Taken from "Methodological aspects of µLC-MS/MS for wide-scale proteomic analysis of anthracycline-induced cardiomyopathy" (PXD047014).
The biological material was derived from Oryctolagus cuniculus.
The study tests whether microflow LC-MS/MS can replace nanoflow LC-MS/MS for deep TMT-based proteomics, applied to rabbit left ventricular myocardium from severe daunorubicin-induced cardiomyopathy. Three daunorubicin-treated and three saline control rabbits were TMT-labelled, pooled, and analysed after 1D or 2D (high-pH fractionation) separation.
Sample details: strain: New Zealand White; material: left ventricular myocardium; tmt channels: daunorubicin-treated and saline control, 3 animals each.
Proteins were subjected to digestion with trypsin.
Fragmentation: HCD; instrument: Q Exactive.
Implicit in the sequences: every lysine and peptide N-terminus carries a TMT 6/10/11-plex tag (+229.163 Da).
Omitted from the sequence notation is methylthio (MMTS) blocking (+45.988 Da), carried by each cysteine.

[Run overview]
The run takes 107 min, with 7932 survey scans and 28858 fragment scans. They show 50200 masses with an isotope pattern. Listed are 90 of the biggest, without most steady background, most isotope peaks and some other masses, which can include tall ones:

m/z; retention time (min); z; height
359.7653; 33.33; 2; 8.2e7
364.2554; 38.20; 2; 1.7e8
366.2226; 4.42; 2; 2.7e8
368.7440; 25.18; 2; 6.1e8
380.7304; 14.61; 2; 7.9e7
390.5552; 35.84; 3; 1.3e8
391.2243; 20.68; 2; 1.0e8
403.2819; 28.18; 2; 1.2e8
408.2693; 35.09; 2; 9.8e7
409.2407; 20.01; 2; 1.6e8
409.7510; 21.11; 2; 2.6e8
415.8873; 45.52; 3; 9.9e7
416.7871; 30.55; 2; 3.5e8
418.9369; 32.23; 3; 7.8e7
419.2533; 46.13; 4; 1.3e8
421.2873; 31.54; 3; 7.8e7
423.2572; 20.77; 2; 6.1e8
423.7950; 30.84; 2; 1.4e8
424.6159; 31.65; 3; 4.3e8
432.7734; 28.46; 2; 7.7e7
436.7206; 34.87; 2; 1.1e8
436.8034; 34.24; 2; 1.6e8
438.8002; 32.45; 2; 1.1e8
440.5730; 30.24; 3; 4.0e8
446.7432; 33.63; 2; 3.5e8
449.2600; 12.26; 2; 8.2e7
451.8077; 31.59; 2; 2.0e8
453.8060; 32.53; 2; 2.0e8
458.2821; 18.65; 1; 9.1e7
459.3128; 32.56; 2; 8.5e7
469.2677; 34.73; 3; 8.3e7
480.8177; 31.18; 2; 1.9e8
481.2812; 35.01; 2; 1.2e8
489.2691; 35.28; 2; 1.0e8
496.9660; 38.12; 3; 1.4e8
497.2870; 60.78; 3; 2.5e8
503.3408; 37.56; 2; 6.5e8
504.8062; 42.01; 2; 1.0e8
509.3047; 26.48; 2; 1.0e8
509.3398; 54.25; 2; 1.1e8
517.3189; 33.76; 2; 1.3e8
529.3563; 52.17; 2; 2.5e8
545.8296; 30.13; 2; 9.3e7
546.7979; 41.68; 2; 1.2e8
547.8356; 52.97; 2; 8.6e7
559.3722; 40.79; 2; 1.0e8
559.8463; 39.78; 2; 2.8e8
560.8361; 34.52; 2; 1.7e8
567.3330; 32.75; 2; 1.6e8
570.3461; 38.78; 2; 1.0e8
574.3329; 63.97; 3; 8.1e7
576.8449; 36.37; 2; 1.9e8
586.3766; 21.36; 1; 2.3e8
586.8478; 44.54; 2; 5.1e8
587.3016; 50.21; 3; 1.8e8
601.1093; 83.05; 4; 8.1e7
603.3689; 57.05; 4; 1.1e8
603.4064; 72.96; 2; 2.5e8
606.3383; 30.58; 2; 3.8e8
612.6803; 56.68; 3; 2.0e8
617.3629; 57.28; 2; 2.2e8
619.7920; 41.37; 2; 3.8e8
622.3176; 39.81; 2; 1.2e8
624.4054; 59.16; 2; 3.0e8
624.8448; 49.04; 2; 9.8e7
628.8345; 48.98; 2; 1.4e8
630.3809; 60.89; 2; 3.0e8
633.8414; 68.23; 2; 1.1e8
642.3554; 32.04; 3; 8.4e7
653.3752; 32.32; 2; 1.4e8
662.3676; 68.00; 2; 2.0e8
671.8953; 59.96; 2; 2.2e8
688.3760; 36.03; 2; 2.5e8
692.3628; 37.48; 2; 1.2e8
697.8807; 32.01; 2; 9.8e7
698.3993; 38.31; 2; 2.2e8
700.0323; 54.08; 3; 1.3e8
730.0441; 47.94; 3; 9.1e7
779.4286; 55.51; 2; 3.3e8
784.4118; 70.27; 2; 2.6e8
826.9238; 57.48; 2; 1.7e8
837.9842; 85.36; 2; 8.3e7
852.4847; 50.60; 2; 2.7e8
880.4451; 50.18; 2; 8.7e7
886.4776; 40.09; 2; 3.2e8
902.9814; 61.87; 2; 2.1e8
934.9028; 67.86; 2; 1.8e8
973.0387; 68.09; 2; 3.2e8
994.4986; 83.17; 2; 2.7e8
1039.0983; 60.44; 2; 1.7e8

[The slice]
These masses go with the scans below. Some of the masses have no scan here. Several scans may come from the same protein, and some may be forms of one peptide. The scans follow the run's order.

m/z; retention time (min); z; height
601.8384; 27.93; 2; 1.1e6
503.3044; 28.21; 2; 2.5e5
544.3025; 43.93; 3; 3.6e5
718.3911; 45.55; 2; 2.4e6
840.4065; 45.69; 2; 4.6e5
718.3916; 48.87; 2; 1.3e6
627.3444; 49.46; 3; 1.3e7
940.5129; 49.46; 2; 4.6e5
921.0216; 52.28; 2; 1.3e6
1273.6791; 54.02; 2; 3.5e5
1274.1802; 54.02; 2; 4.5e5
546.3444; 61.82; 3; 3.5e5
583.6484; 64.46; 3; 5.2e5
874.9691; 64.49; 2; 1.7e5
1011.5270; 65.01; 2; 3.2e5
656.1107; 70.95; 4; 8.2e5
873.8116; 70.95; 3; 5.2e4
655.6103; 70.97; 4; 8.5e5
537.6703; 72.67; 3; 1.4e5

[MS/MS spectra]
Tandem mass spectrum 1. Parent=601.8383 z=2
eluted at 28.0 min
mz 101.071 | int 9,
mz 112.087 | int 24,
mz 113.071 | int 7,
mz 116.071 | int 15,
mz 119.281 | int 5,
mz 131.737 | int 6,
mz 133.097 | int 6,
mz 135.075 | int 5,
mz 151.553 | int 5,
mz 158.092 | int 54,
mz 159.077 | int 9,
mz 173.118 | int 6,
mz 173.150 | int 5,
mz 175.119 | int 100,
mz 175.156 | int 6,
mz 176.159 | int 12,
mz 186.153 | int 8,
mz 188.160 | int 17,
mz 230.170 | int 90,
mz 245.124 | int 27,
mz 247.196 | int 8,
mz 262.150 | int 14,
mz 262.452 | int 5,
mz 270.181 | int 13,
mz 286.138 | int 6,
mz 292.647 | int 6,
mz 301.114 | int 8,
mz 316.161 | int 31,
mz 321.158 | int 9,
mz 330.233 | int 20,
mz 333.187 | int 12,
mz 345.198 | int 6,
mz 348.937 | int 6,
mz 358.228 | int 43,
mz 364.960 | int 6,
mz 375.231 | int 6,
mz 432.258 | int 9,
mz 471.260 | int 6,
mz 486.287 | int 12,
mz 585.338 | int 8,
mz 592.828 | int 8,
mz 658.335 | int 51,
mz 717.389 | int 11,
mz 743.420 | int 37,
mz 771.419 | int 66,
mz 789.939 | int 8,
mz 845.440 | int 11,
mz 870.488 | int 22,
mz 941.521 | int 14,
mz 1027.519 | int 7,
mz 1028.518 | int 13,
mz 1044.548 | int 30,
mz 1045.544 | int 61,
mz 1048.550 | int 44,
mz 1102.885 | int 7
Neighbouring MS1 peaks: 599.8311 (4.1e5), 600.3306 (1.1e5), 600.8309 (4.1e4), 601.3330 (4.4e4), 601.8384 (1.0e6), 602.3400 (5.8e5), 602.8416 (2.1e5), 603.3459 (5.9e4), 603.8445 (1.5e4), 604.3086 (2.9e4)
Proposed sequence: QQDGLVASR - confident
From: Tensin 1 (TNS1, A0A5F9CKB4)
Identified fragments: y1+ (175.119), y2+ (262.150), y3+ (333.187), y4+ (432.258), y7+ (717.389), y8+ (845.440), b1+ (358.228), b2+ (486.287), b4+ (658.335), b5+ (771.419), b6+ (870.488), b7+ (941.521), y1-NH3+ (158.092), y2-NH3+ (245.124), y3-NH3+ (316.161), y6-NH3+ (585.338), a1+ (330.233), a5+ (743.420), precursor-H2O++ (592.828), internal AS (159.077), internal GLV (270.181), internal DGL (286.138), internal QDG (301.114), immonium Q (101.071), immonium R-NH3 (112.087), tag ion (230.170)

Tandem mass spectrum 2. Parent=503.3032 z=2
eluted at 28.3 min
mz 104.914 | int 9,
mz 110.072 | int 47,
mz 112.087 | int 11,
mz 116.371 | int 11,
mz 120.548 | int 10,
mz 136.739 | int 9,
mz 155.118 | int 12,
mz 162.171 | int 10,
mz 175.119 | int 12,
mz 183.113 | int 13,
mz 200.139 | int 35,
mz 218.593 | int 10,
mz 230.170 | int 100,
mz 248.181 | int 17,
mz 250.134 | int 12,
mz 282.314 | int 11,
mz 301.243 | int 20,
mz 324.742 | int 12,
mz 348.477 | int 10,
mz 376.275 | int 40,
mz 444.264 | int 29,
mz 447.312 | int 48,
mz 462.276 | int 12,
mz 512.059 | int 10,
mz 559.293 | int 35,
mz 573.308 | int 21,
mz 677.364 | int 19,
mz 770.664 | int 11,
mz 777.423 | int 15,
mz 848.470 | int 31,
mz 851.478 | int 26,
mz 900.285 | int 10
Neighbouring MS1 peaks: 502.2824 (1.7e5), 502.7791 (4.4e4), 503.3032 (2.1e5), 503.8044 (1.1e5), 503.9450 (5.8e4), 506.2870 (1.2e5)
Proposed sequence: not identified

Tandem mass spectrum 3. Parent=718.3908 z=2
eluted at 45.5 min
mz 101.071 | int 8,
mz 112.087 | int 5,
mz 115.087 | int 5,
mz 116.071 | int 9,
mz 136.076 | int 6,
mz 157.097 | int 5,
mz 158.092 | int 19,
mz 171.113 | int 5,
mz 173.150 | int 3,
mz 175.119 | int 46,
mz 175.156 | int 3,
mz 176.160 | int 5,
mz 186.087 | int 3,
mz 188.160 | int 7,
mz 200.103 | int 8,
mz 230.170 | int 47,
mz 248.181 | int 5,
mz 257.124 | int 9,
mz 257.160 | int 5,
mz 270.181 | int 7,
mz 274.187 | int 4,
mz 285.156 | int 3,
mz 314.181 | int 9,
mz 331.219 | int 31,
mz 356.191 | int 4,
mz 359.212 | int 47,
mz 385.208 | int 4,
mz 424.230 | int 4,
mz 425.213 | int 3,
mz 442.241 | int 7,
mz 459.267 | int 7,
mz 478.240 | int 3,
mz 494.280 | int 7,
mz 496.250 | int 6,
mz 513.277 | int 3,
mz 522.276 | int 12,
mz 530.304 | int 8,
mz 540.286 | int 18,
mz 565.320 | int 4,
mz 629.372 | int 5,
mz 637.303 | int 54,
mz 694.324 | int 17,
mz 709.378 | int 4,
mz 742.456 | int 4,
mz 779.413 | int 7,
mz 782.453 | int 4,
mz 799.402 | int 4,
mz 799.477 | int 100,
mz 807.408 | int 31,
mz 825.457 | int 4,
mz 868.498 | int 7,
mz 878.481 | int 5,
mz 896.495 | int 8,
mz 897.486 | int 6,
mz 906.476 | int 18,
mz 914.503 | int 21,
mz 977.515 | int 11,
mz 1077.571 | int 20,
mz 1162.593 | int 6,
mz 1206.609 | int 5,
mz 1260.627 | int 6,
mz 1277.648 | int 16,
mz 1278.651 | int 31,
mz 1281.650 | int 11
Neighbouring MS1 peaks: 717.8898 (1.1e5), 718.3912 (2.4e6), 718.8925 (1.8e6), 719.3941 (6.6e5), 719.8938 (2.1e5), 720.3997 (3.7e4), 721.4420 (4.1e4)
Proposed sequence: EYN[+0.9840]GLVAQGVR - confident
From: Mth938 domain-containing protein (AAMDC, G1TXK3)
Identified fragments: y1+ (175.119), y2+ (274.187), y4+ (459.267), y5+ (530.304), y6+ (629.372), y7+ (742.456), y8+ (799.477), y9+ (914.503), y10+ (1077.571), b1+ (359.212), b2+ (522.276), b3+ (637.303), b4+ (694.324), b5+ (807.408), b6+ (906.476), b7+ (977.515), b9+ (1162.593), y1-NH3+ (158.092), y2-NH3+ (257.160), y3-NH3+ (314.181), y4-NH3+ (442.241), y5-NH3+ (513.277), y8-NH3+ (782.453), y9-NH3+ (897.486), a1+ (331.219), a2+ (494.280), a5+ (779.413), a6+ (878.481), precursor-H2O++ (709.378), internal GV (157.097), internal GL (171.113), internal QG (186.087), internal AQ (200.103), internal AQG (257.124), internal GLV (270.181), internal QGV (285.156), internal VAQG (356.191), internal N[+0.9840]GLV (385.208), immonium Q (101.071), immonium R-NH3 (112.087), immonium Y (136.076), tag ion (230.170)

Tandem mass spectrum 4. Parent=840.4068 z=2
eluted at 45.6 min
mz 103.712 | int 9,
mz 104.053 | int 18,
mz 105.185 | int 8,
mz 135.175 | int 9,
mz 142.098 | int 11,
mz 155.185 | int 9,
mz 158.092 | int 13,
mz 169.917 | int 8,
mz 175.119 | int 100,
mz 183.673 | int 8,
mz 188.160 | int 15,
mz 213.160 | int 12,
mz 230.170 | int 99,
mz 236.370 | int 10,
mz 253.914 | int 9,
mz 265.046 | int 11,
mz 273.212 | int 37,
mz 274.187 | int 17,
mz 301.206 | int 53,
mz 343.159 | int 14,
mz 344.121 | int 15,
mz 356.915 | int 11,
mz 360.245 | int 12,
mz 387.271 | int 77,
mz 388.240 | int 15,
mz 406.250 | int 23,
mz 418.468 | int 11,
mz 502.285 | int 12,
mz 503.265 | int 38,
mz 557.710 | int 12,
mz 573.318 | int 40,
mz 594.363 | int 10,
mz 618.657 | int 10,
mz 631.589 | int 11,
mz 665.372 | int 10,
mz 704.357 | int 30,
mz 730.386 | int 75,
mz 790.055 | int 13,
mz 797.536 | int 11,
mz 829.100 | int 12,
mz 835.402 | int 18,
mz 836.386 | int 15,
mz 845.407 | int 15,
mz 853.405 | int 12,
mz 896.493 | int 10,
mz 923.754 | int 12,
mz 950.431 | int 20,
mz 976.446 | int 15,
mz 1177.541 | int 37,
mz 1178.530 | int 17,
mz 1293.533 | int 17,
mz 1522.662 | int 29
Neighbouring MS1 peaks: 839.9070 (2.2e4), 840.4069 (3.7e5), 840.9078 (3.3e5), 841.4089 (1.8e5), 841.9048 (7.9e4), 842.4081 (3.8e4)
Proposed sequence: ASNAMMN[+0.9840]NNDLVR - confident
From: Tropomodulin 1 (TMOD1, G1T676)
Identified fragments: y1+ (175.119), y2+ (274.187), y3+ (387.271), y6+ (730.386), y7+ (845.407), y8+ (976.446), b1+ (301.206), b2+ (388.240), b3+ (502.285), b4+ (573.318), b5+ (704.357), b6+ (835.402), b7+ (950.431), b9+ (1178.530), b10+ (1293.533), y1-NH3+ (158.092), a1+ (273.212), a2+ (360.245), internal LV (213.160), internal NDL (343.159), internal N[+0.9840]NN (344.121), immonium M (104.053), tag ion (230.170)

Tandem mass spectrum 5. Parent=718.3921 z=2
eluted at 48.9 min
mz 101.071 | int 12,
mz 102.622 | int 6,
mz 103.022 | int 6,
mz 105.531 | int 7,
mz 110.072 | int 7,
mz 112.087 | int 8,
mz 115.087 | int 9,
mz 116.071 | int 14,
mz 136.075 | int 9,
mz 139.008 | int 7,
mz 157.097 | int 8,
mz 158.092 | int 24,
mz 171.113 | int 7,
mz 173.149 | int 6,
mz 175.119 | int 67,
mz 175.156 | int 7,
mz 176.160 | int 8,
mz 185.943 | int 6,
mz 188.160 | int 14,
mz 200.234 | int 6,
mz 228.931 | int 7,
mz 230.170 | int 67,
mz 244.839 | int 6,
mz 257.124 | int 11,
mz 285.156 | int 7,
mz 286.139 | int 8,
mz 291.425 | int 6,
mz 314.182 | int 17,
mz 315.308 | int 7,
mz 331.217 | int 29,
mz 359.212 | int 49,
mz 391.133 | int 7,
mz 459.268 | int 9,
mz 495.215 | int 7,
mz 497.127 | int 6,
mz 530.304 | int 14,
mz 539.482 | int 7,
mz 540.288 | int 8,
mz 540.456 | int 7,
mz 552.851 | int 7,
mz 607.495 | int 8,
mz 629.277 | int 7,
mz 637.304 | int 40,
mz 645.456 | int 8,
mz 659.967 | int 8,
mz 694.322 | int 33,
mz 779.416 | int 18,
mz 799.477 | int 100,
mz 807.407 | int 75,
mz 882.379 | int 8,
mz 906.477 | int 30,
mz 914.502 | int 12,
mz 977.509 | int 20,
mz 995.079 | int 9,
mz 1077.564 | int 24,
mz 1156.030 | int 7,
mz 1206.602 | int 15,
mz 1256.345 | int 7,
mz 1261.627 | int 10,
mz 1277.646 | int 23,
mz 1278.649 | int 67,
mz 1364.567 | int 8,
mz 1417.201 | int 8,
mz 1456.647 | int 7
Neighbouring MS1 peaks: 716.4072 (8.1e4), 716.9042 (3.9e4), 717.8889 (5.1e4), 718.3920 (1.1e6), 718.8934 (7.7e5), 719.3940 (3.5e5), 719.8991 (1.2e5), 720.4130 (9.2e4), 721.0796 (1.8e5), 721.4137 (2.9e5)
Same precursor as scan 3, but 3 min later. The peaks in common include that scan's b6+, b7+, y1+, y4+, y5+, y8+, y9+ and y10+.
Proposed sequence: EYN[+0.9840]GLVAQGVR - confident
From: Mth938 domain-containing protein (AAMDC, G1TXK3)
Identified fragments: y1+ (175.119), y4+ (459.268), y5+ (530.304), y8+ (799.477), y9+ (914.502), y10+ (1077.564), b1+ (359.212), b3+ (637.304), b4+ (694.322), b5+ (807.407), b6+ (906.477), b7+ (977.509), y1-NH3+ (158.092), y3-NH3+ (314.182), a1+ (331.217), a5+ (779.416), internal GV (157.097), internal GL (171.113), internal AQG (257.124), internal QGV (285.156), internal N[+0.9840]GL (286.139), immonium Q (101.071), immonium R-NH3 (112.087), immonium Y (136.075), tag ion (230.170)

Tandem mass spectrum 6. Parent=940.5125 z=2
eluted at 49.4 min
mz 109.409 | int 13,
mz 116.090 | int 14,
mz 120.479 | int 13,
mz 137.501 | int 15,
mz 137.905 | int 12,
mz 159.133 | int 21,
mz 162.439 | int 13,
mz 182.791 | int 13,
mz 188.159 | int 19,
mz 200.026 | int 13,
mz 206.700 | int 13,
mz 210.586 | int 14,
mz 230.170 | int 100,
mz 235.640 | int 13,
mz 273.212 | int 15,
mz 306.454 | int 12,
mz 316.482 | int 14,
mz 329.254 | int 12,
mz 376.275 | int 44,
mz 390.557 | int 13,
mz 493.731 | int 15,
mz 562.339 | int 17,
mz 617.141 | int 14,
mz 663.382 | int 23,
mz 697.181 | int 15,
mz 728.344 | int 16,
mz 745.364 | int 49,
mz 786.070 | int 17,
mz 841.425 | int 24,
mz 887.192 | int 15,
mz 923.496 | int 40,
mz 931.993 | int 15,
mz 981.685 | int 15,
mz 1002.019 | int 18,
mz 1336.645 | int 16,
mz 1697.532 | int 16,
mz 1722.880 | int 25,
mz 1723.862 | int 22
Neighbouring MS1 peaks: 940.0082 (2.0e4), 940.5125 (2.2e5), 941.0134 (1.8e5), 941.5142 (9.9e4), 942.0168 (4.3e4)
Proposed sequence: DREDLVPYTGEK - probable
From: Tropomodulin 1 (TMOD1, G1T676)
Identified fragments: y1+ (376.275), y3+ (562.339), y4+ (663.382), y6+ (923.496), b4+ (745.364), b4-NH3+ (728.344), b5-NH3+ (841.425), precursor-NH3++ (931.993), tag ion (230.170)

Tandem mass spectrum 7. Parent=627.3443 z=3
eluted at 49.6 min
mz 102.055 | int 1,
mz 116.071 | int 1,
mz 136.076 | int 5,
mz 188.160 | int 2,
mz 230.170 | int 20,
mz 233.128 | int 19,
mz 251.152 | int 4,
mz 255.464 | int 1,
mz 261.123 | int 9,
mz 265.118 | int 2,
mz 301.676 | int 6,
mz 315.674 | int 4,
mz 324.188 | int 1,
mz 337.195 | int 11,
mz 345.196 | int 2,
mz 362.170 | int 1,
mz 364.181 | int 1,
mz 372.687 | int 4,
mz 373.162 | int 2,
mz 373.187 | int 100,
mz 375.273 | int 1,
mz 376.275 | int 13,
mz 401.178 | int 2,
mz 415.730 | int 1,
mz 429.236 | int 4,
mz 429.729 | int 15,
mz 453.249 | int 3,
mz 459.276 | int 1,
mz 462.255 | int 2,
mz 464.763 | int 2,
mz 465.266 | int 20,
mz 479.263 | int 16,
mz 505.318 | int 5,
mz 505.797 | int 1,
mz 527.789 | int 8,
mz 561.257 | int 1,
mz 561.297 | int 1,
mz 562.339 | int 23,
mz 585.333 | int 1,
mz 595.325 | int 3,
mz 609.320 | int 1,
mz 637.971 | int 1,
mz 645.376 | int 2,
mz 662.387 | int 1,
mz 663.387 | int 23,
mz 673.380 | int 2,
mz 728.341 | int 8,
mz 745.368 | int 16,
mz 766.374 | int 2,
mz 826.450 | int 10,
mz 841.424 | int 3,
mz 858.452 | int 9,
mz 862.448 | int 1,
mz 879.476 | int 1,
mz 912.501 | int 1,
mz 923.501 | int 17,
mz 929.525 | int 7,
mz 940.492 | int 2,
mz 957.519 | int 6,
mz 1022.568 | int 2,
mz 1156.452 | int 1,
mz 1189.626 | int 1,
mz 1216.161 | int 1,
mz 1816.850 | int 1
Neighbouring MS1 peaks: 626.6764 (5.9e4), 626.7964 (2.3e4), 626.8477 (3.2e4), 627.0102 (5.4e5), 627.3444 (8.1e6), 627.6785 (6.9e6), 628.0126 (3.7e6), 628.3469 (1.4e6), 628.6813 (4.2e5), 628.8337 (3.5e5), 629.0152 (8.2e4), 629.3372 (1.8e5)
The same neutral mass as scan 6, in a different charge state and at about the same time. The peaks in common include scan 6's b4+, y1+, y3+, y4+ and y6+.
Proposed sequence: DREDLVPYTGEK - confident
From: Tropomodulin 1 (TMOD1, G1T676)
Identified fragments: y1+ (376.275), y2+ (505.318), y3+ (562.339), y4+ (663.387), y5+ (826.450), y6+ (923.501), y6++ (462.255), y7+ (1022.568), b1+ (345.196), b2++ (251.152), b3++ (315.674), b4+ (745.368), b4++ (373.187), b5+ (858.452), b5++ (429.729), b6+ (957.519), b6++ (479.263), b7++ (527.789), b8++ (609.320), y4-H2O+ (645.376), y6-H2O++ (453.249), b4-NH3+ (728.341), b4-H2O++ (364.181), b5-NH3+ (841.424), b6-NH3+ (940.492), a6+ (929.525), internal PY-CO (233.128), internal PY (261.123), internal YT (265.118), internal PYT (362.170), internal RED (401.178), immonium E (102.055), immonium Y (136.076), tag ion (230.170)

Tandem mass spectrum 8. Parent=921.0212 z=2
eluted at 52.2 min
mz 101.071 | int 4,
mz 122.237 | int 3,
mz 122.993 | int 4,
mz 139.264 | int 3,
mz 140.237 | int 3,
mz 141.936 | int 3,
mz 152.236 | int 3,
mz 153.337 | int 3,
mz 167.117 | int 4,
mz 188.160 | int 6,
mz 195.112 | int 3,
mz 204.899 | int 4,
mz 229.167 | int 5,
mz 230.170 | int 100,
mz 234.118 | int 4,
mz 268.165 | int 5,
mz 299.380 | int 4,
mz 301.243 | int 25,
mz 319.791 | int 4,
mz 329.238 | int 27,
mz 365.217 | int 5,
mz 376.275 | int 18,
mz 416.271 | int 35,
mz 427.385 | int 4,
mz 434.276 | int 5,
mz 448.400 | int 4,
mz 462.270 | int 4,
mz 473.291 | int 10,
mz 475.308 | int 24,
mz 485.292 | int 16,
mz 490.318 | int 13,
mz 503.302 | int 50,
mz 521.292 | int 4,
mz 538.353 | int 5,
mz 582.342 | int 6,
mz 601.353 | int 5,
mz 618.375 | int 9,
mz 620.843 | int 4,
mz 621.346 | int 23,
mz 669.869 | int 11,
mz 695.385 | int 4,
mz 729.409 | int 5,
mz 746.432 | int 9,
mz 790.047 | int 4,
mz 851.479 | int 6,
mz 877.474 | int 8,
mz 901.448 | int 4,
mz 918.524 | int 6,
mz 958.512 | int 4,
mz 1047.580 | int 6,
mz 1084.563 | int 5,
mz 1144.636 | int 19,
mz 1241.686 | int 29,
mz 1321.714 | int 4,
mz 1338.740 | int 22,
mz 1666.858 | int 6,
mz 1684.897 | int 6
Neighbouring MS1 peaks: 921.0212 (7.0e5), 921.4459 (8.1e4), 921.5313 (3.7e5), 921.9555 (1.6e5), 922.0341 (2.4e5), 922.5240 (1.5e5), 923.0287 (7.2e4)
Proposed sequence: VSSPPPGIMQQNK - confident
From: Tensin 1 (TNS1, A0A5F9CKB4)
Identified fragments: y1+ (376.275), y2+ (490.318), y3+ (618.375), y4+ (746.432), y5+ (877.474), y7+ (1047.580), y8+ (1144.636), y9+ (1241.686), y9++ (621.346), y10+ (1338.740), y10++ (669.869), b1+ (329.238), b2+ (416.271), b3+ (503.302), b7+ (851.479), y2-NH3+ (473.291), y3-NH3+ (601.353), y4-NH3+ (729.409), y10-NH3+ (1321.714), b3-H2O+ (485.292), b4-H2O+ (582.342), a1+ (301.243), a3+ (475.308), internal PP-CO (167.117), internal PP (195.112), internal PGI (268.165), internal PPGI (365.217), internal PPPGI (462.270), immonium Q (101.071), tag ion (230.170)

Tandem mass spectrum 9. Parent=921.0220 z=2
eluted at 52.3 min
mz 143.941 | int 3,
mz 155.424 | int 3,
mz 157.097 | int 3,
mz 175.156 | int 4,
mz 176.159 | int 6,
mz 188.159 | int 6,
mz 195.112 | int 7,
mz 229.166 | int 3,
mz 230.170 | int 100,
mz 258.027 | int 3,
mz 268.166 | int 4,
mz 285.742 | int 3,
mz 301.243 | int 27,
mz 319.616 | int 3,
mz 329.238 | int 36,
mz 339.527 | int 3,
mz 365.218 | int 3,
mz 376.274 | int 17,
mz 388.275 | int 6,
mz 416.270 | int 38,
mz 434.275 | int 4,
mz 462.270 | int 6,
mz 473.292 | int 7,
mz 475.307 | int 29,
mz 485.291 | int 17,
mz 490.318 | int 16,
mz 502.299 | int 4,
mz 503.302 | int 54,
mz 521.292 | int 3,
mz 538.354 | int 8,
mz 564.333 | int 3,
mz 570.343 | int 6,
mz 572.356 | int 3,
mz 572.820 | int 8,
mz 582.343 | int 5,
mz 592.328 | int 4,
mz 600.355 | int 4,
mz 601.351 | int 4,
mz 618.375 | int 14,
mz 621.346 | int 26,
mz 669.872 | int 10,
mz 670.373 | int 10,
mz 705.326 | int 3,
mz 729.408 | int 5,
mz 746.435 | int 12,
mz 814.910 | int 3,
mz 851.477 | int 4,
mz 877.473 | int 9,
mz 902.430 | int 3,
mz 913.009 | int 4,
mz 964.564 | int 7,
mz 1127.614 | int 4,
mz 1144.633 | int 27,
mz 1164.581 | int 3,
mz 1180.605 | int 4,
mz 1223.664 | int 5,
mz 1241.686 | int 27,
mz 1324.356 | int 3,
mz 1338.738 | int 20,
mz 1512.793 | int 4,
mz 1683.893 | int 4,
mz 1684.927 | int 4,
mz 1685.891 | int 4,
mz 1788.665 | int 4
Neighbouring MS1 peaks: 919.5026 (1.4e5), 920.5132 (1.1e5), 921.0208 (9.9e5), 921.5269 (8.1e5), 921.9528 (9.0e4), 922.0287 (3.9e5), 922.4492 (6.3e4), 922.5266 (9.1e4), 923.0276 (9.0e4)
The same precursor as scan 8 and at about the same time. The peaks in common include scan 8's y3+, y4+, y5+, y8+, y9+, y9++, y10+ and y10++.
Proposed sequence: VSSPPPGIMQQNK - confident
From: Tensin 1 (TNS1, A0A5F9CKB4)
Identified fragments: y1+ (376.274), y2+ (490.318), y3+ (618.375), y4+ (746.435), y5+ (877.473), y8+ (1144.633), y8++ (572.820), y9+ (1241.686), y9++ (621.346), y10+ (1338.738), y10++ (669.872), y12+ (1512.793), b1+ (329.238), b2+ (416.270), b3+ (503.302), b4+ (600.355), b7+ (851.477), b8+ (964.564), b10+ (1223.664), y2-NH3+ (473.292), y3-NH3+ (601.351), y4-NH3+ (729.408), y8-NH3+ (1127.614), b3-H2O+ (485.291), b4-H2O+ (582.343), a1+ (301.243), a2+ (388.275), a3+ (475.307), a4+ (572.356), internal PP (195.112), internal PGI (268.166), internal PPGI (365.218), internal PPPGI (462.270), tag ion (230.170), y10++ iso1 (670.373)

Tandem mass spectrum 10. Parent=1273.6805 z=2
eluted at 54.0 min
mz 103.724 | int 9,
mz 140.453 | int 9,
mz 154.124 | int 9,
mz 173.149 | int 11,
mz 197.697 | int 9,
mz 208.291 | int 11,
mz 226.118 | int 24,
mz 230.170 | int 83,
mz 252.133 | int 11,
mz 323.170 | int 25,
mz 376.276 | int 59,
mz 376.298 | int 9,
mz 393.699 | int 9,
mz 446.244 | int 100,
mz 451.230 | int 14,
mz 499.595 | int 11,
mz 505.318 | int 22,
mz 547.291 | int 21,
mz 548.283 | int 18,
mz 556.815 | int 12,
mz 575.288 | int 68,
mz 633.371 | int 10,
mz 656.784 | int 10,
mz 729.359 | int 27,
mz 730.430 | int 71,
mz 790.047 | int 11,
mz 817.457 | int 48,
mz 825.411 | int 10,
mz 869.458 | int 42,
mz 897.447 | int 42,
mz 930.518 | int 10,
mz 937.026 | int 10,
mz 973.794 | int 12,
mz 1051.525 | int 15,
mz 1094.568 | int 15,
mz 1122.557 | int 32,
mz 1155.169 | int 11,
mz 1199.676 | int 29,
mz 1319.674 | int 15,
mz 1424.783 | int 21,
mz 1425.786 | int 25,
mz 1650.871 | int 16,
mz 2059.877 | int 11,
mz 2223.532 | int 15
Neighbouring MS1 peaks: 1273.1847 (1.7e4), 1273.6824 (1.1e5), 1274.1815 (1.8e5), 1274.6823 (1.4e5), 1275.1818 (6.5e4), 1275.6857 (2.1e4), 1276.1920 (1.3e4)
Proposed sequence: TDEPGPAPGAPGAPATLSPQEK - confident
From: Tensin 1 (TNS1, A0A5F9CKB4)
Identified fragments: y1+ (376.276), y2+ (505.318), y3+ (633.371), y4+ (730.430), y5+ (817.457), y9+ (1199.676), y12+ (1424.783), b2+ (446.244), b3+ (575.288), b5+ (729.359), b7+ (897.447), b9+ (1051.525), b10+ (1122.557), a3+ (547.291), a7+ (869.458), a10+ (1094.568), internal PQ (226.118), internal PGP (252.133), internal PGPA (323.170), internal PGAPGA (451.230), tag ion (230.170), y12+ iso1 (1425.786)

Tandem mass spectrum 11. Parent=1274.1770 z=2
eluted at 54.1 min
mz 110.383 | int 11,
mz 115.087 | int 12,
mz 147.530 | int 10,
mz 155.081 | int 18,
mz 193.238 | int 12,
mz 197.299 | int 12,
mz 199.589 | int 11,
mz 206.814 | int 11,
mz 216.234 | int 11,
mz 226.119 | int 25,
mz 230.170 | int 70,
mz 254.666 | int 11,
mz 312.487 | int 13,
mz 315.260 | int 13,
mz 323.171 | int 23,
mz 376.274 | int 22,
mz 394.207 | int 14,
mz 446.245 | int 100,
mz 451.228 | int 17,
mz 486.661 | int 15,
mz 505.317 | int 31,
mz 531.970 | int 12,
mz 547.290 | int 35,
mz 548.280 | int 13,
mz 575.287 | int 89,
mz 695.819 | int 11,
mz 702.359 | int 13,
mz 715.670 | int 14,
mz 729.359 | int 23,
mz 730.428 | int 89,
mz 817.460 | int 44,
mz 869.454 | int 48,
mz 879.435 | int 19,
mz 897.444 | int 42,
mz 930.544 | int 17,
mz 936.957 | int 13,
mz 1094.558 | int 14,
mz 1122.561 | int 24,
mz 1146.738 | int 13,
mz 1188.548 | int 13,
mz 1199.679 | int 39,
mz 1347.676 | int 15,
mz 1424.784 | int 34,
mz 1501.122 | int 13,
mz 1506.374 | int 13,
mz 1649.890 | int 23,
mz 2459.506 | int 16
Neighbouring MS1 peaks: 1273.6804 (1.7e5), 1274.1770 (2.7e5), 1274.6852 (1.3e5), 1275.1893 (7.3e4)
Proposed sequence: TDEPGPAPGAPGAPATLSPQEK with an M+1 precursor - confident
From: Tensin 1 (TNS1, A0A5F9CKB4)
Identified fragments: y1+ (376.274), y2+ (505.317), y4+ (730.428), y5+ (817.460), y6+ (930.544), y9+ (1199.679), y12+ (1424.784), y15+ (1649.890), b2+ (446.245), b3+ (575.287), b5+ (729.359), b7+ (897.444), b10+ (1122.561), b13+ (1347.676), b7-H2O+ (879.435), a3+ (547.290), a7+ (869.454), a10+ (1094.558), internal PG (155.081), internal PQ (226.119), internal PGPA (323.171), internal PAPGA (394.207), internal PGAPGA (451.228), tag ion (230.170)

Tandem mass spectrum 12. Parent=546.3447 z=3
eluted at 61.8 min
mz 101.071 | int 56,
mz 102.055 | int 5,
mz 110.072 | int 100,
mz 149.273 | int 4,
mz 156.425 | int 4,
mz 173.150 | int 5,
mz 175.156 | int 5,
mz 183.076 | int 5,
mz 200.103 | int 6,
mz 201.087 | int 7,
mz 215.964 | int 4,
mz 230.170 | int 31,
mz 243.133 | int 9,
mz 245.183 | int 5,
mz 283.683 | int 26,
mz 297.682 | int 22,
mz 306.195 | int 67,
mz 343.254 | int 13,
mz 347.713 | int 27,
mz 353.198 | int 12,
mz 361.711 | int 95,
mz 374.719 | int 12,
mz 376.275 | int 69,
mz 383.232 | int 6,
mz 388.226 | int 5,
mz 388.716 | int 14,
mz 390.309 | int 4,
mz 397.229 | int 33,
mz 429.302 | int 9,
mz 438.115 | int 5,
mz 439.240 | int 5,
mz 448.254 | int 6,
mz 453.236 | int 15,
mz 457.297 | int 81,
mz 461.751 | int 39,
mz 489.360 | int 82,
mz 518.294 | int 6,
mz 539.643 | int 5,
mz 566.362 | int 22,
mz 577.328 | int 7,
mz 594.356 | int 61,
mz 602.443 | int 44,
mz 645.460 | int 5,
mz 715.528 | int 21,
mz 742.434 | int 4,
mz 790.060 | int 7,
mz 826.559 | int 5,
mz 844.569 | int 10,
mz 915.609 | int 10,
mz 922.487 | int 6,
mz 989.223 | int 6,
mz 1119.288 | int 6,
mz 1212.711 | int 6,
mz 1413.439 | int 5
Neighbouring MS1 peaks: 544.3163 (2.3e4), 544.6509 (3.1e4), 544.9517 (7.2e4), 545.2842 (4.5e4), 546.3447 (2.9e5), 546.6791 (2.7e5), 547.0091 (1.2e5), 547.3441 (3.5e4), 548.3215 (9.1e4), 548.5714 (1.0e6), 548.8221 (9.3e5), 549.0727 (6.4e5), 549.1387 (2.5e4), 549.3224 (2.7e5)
Proposed sequence: LNHQAELLLK - confident
From: Dystonin (DST, G1T6S4)
Identified fragments: y1+ (376.275), y2+ (489.360), y2++ (245.183), y3+ (602.443), y4+ (715.528), y5+ (844.569), y6+ (915.609), b1+ (343.254), b2+ (457.297), b3+ (594.356), b3++ (297.682), b4++ (361.711), b5++ (397.229), b6+ (922.487), b6++ (461.751), b7++ (518.294), y5-H2O+ (826.559), b3-NH3+ (577.328), b4-NH3++ (353.198), b5-H2O++ (388.226), b5-NH3++ (388.716), b6-NH3++ (453.236), a2+ (429.302), a3+ (566.362), internal AE-H2O (183.076), internal QA (200.103), internal AE (201.087), internal EL (243.133), immonium Q (101.071), immonium E (102.055), immonium H (110.072), tag ion (230.170)

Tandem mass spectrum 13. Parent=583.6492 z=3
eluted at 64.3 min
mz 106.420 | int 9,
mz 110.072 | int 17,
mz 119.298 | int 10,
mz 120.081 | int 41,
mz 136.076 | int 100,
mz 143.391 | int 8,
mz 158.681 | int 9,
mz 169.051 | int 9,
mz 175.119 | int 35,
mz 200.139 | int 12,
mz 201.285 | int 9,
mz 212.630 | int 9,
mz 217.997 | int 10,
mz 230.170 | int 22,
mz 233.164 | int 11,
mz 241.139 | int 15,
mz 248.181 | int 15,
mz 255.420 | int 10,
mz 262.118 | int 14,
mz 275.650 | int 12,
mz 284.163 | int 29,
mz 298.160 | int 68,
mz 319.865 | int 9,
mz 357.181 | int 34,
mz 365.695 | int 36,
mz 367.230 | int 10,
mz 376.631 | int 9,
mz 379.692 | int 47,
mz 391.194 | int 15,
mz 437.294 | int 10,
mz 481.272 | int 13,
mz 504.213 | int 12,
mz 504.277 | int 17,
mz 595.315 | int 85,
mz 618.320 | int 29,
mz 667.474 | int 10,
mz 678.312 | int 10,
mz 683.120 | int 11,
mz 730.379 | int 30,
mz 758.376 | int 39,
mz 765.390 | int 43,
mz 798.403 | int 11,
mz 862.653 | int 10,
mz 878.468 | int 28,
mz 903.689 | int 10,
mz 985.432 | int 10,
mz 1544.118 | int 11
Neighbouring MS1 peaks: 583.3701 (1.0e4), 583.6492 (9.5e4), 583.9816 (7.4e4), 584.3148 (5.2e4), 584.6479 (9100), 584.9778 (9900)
Proposed sequence: HGGNYLLFNLSER - confident
From: Tensin 1 (TNS1, A0A5F9CKB4)
Identified fragments: y1+ (175.119), y3+ (391.194), y4+ (504.277), y5+ (618.320), y6+ (765.390), y7+ (878.468), b1+ (367.230), b2++ (212.630), b3+ (481.272), b3++ (241.139), b4+ (595.315), b4++ (298.160), b5+ (758.376), b5++ (379.692), a5+ (730.379), internal FN (262.118), immonium H (110.072), immonium F (120.081), immonium Y (136.076), tag ion (230.170)

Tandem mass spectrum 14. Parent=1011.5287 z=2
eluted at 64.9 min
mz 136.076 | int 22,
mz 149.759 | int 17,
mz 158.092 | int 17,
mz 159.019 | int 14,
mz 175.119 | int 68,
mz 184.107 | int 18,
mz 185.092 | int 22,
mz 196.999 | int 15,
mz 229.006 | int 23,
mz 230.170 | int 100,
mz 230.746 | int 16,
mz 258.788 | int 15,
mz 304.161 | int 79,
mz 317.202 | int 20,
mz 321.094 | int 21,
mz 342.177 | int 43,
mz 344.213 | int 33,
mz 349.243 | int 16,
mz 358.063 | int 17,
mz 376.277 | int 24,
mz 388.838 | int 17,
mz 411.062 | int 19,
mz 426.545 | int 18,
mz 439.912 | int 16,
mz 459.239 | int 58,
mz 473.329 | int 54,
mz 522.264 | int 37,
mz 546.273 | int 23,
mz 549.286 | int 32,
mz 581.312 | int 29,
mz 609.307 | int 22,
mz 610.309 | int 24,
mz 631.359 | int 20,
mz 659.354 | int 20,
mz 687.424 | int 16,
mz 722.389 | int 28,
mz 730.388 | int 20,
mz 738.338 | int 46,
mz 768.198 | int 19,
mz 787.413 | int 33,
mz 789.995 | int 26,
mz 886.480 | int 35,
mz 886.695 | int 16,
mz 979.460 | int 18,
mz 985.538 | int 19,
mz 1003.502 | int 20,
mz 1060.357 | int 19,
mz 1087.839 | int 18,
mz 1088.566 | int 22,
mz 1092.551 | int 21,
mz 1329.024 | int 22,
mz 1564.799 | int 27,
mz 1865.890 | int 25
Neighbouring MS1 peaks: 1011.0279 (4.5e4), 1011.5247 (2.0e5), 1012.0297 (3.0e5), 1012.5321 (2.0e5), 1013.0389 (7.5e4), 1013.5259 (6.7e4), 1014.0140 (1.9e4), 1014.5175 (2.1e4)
Proposed sequence: NDSLAGVVIADSEYPSR - probable
From: YKT6 v-SNARE homolog (A0A5F9DRA0)
Identified fragments: y1+ (175.119), y4+ (522.264), y6+ (738.338), b1+ (344.213), b2+ (459.239), b3+ (546.273), b4+ (659.354), b5+ (730.388), b6+ (787.413), b7+ (886.480), b8+ (985.538), y1-NH3+ (158.092), y3-NH3+ (342.177), y11-H2O++ (609.307), a4+ (631.359), immonium Y (136.076), tag ion (230.170)

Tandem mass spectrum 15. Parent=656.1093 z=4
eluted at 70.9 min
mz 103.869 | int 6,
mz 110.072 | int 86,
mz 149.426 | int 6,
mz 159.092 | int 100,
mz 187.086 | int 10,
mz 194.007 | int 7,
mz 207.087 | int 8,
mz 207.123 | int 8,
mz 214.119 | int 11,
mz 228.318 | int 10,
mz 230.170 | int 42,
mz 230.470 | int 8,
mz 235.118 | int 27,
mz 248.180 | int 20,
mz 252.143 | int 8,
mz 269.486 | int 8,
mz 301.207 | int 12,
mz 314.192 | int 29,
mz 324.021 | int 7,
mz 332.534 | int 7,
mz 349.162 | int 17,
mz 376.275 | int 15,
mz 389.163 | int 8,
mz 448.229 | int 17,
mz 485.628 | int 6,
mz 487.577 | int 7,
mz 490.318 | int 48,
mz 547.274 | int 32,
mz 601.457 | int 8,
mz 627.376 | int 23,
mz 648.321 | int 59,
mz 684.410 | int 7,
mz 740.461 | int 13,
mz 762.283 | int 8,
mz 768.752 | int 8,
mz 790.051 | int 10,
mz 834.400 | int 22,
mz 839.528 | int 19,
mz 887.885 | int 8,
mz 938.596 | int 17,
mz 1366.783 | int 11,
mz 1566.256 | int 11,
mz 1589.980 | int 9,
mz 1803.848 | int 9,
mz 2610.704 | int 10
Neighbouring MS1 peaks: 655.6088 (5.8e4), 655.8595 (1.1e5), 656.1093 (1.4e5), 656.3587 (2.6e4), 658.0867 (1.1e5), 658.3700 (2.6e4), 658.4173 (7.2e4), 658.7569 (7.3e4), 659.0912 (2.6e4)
Proposed sequence: AMDTWLTADPHNVVVLHNK with an M+2 precursor - probable; alternatively AMDTWLTADPHN[+0.9840]VVVLHNK with an M+1 precursor - unlikely
Deamidation and a 13C precursor both add about 1 Da.
From: Tensin 1 (TNS1, A0A5F9CKB4)
Identified fragments (best match): y1+ (376.275), y2+ (490.318), y3+ (627.376), y3++ (314.192), y4+ (740.461), y5+ (839.528), y6+ (938.596), b1+ (301.207), b3+ (547.274), b4+ (648.321), b5+ (834.400), internal PH-CO (207.123), internal NV (214.119), internal PH (235.118), internal PHN (349.162), internal PHNV (448.229), immonium H (110.072), immonium W (159.092), tag ion (230.170)

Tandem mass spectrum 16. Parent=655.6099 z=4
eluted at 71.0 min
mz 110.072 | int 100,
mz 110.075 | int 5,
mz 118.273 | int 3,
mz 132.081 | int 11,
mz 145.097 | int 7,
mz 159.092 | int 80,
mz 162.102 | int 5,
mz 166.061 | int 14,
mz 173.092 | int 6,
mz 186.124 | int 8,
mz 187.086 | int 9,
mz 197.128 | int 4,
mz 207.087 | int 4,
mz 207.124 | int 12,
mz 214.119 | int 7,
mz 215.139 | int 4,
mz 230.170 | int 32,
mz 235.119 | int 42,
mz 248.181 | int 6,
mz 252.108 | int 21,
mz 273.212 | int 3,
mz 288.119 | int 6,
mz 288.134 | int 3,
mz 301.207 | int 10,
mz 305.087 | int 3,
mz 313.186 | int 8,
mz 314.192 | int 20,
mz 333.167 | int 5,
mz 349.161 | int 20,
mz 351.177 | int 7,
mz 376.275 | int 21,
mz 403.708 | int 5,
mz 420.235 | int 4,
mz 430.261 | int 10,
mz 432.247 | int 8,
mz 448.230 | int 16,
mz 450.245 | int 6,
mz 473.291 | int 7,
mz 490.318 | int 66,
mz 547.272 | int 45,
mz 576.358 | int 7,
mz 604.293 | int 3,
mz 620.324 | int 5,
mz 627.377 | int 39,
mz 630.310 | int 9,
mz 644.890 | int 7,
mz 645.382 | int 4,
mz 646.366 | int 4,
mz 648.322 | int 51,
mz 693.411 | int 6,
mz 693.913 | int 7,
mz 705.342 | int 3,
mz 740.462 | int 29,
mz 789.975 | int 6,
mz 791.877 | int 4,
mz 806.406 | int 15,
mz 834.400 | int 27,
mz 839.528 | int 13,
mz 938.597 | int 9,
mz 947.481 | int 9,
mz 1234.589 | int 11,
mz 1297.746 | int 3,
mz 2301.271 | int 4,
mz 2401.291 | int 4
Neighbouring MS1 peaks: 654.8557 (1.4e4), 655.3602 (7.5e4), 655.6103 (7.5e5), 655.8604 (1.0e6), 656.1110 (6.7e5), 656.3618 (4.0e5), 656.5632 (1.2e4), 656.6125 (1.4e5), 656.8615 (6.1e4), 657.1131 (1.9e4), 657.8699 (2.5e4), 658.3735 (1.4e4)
Proposed sequence: AMDTWLTADPHNVVVLHNK - confident
From: Tensin 1 (TNS1, A0A5F9CKB4)
Identified fragments: y1+ (376.275), y2+ (490.318), y3+ (627.377), y3++ (314.192), y4+ (740.462), y5+ (839.528), y6+ (938.597), y8++ (576.358), y9++ (644.890), y9+++ (430.261), y10++ (693.411), b1+ (301.207), b2+ (432.247), b3+ (547.272), b4+ (648.322), b5+ (834.400), b6+ (947.481), b9+ (1234.589), b12++ (791.877), y2-NH3+ (473.291), b4-H2O+ (630.310), a1+ (273.212), a4+ (620.324), a5+ (806.406), internal TA-CO (145.097), internal TA (173.092), internal NV-CO (186.124), internal LT-H2O (197.128), internal PH-CO (207.124), internal NV (214.119), internal LT (215.139), internal PH (235.119), internal HN (252.108), internal TAD (288.119), internal TW (288.134), internal NVV (313.186), internal PHN (349.161), internal HNV (351.177), internal PHNV (448.230), internal HNVV (450.245), internal PHNVVV (646.366), immonium H (110.072), immonium W (159.092), tag ion (230.170), y10++ iso1 (693.913)

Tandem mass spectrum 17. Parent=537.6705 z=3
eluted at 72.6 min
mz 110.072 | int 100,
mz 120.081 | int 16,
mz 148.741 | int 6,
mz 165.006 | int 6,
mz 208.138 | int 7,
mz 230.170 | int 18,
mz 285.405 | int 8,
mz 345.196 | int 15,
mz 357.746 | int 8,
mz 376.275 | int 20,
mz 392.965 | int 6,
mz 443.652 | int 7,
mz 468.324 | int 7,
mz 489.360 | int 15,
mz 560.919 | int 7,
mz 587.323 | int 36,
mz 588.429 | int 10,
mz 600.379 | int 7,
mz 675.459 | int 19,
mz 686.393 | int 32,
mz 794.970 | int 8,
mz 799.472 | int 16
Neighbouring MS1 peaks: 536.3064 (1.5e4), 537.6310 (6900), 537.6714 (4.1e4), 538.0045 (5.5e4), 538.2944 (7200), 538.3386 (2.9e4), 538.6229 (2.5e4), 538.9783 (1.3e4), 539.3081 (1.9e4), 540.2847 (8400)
Proposed sequence: DLEVLHSVLK - confident
From: Dystonin (DST, G1T6S4)
Identified fragments: y1+ (376.275), y2+ (489.360), y3+ (588.429), y4+ (675.459), b1+ (345.196), b3+ (587.323), b4+ (686.393), b5+ (799.472), immonium H (110.072), tag ion (230.170)

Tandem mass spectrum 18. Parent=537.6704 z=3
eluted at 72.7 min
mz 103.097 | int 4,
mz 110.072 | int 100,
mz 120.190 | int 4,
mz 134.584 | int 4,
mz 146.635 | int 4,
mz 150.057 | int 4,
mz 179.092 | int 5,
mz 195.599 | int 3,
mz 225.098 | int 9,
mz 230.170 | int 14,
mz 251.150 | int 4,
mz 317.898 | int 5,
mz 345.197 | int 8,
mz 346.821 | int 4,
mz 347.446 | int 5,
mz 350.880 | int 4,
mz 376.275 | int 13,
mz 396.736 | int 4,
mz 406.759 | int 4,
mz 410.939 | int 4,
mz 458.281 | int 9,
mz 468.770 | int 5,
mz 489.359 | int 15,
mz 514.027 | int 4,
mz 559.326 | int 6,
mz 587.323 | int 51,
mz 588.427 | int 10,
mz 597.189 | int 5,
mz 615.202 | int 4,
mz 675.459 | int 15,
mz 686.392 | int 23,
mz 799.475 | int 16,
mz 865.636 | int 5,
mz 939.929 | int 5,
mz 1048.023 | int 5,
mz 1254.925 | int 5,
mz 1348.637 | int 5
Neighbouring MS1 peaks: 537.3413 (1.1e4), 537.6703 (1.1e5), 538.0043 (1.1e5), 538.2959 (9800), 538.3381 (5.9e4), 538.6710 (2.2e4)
Same precursor as scan 17 and at about the same time. The peaks in common include scan 17's b1+, b3+, b4+, b5+, y1+, y2+, y3+ and y4+.
Proposed sequence: DLEVLHSVLK - confident
From: Dystonin (DST, G1T6S4)
Identified fragments: y1+ (376.275), y2+ (489.359), y3+ (588.427), y4+ (675.459), y5++ (406.759), b1+ (345.197), b2+ (458.281), b3+ (587.323), b4+ (686.392), b5+ (799.475), b6++ (468.770), a3+ (559.326), internal HS (225.098), internal LH (251.150), immonium H (110.072), tag ion (230.170)

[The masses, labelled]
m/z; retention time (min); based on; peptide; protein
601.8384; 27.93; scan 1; QQDGLVASR; TNS1
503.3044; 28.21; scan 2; unknown; -
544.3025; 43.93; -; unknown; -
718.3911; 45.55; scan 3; EYN[+0.9840]GLVAQGVR; AAMDC
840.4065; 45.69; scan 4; ASNAMMN[+0.9840]NNDLVR; TMOD1
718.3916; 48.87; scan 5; EYN[+0.9840]GLVAQGVR; AAMDC
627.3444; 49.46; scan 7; DREDLVPYTGEK; TMOD1
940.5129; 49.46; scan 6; DREDLVPYTGEK; TMOD1
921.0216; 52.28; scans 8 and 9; VSSPPPGIMQQNK; TNS1
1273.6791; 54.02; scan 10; TDEPGPAPGAPGAPATLSPQEK; TNS1
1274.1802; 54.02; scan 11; TDEPGPAPGAPGAPATLSPQEK with an M+1 precursor; TNS1
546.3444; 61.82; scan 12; LNHQAELLLK; DST
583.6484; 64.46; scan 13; HGGNYLLFNLSER; TNS1
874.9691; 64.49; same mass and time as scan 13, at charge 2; HGGNYLLFNLSER; TNS1
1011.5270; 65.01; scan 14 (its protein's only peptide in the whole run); NDSLAGVVIADSEYPSR; YKT6 v-SNARE homolog (A0A5F9DRA0) (rests on one peptide)
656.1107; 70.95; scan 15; AMDTWLTADPHNVVVLHNK with an M+2 precursor; TNS1
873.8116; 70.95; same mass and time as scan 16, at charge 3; AMDTWLTADPHNVVVLHNK; TNS1
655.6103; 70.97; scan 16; AMDTWLTADPHNVVVLHNK; TNS1
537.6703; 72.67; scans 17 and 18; DLEVLHSVLK; DST

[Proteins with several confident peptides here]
- Scans 1, 8, 9, 10, 11, 13, 15 and 16: 5 peptides of Tensin 1 (TNS1, A0A5F9CKB4). These scans cover residues 139-151, 184-202, 506-527, 761-769 and 1541-1553 of its 1773 residues.
- Scans 4, 6 and 7: 2 peptides of Tropomodulin 1 (TMOD1, G1T676). These scans cover residues 80-91 and 328-340 of its 359 residues.
- Scans 12, 17 and 18: 2 peptides of Dystonin (DST, G1T6S4). These scans cover residues 2278-2287 and 4286-4295 of its 5538 residues.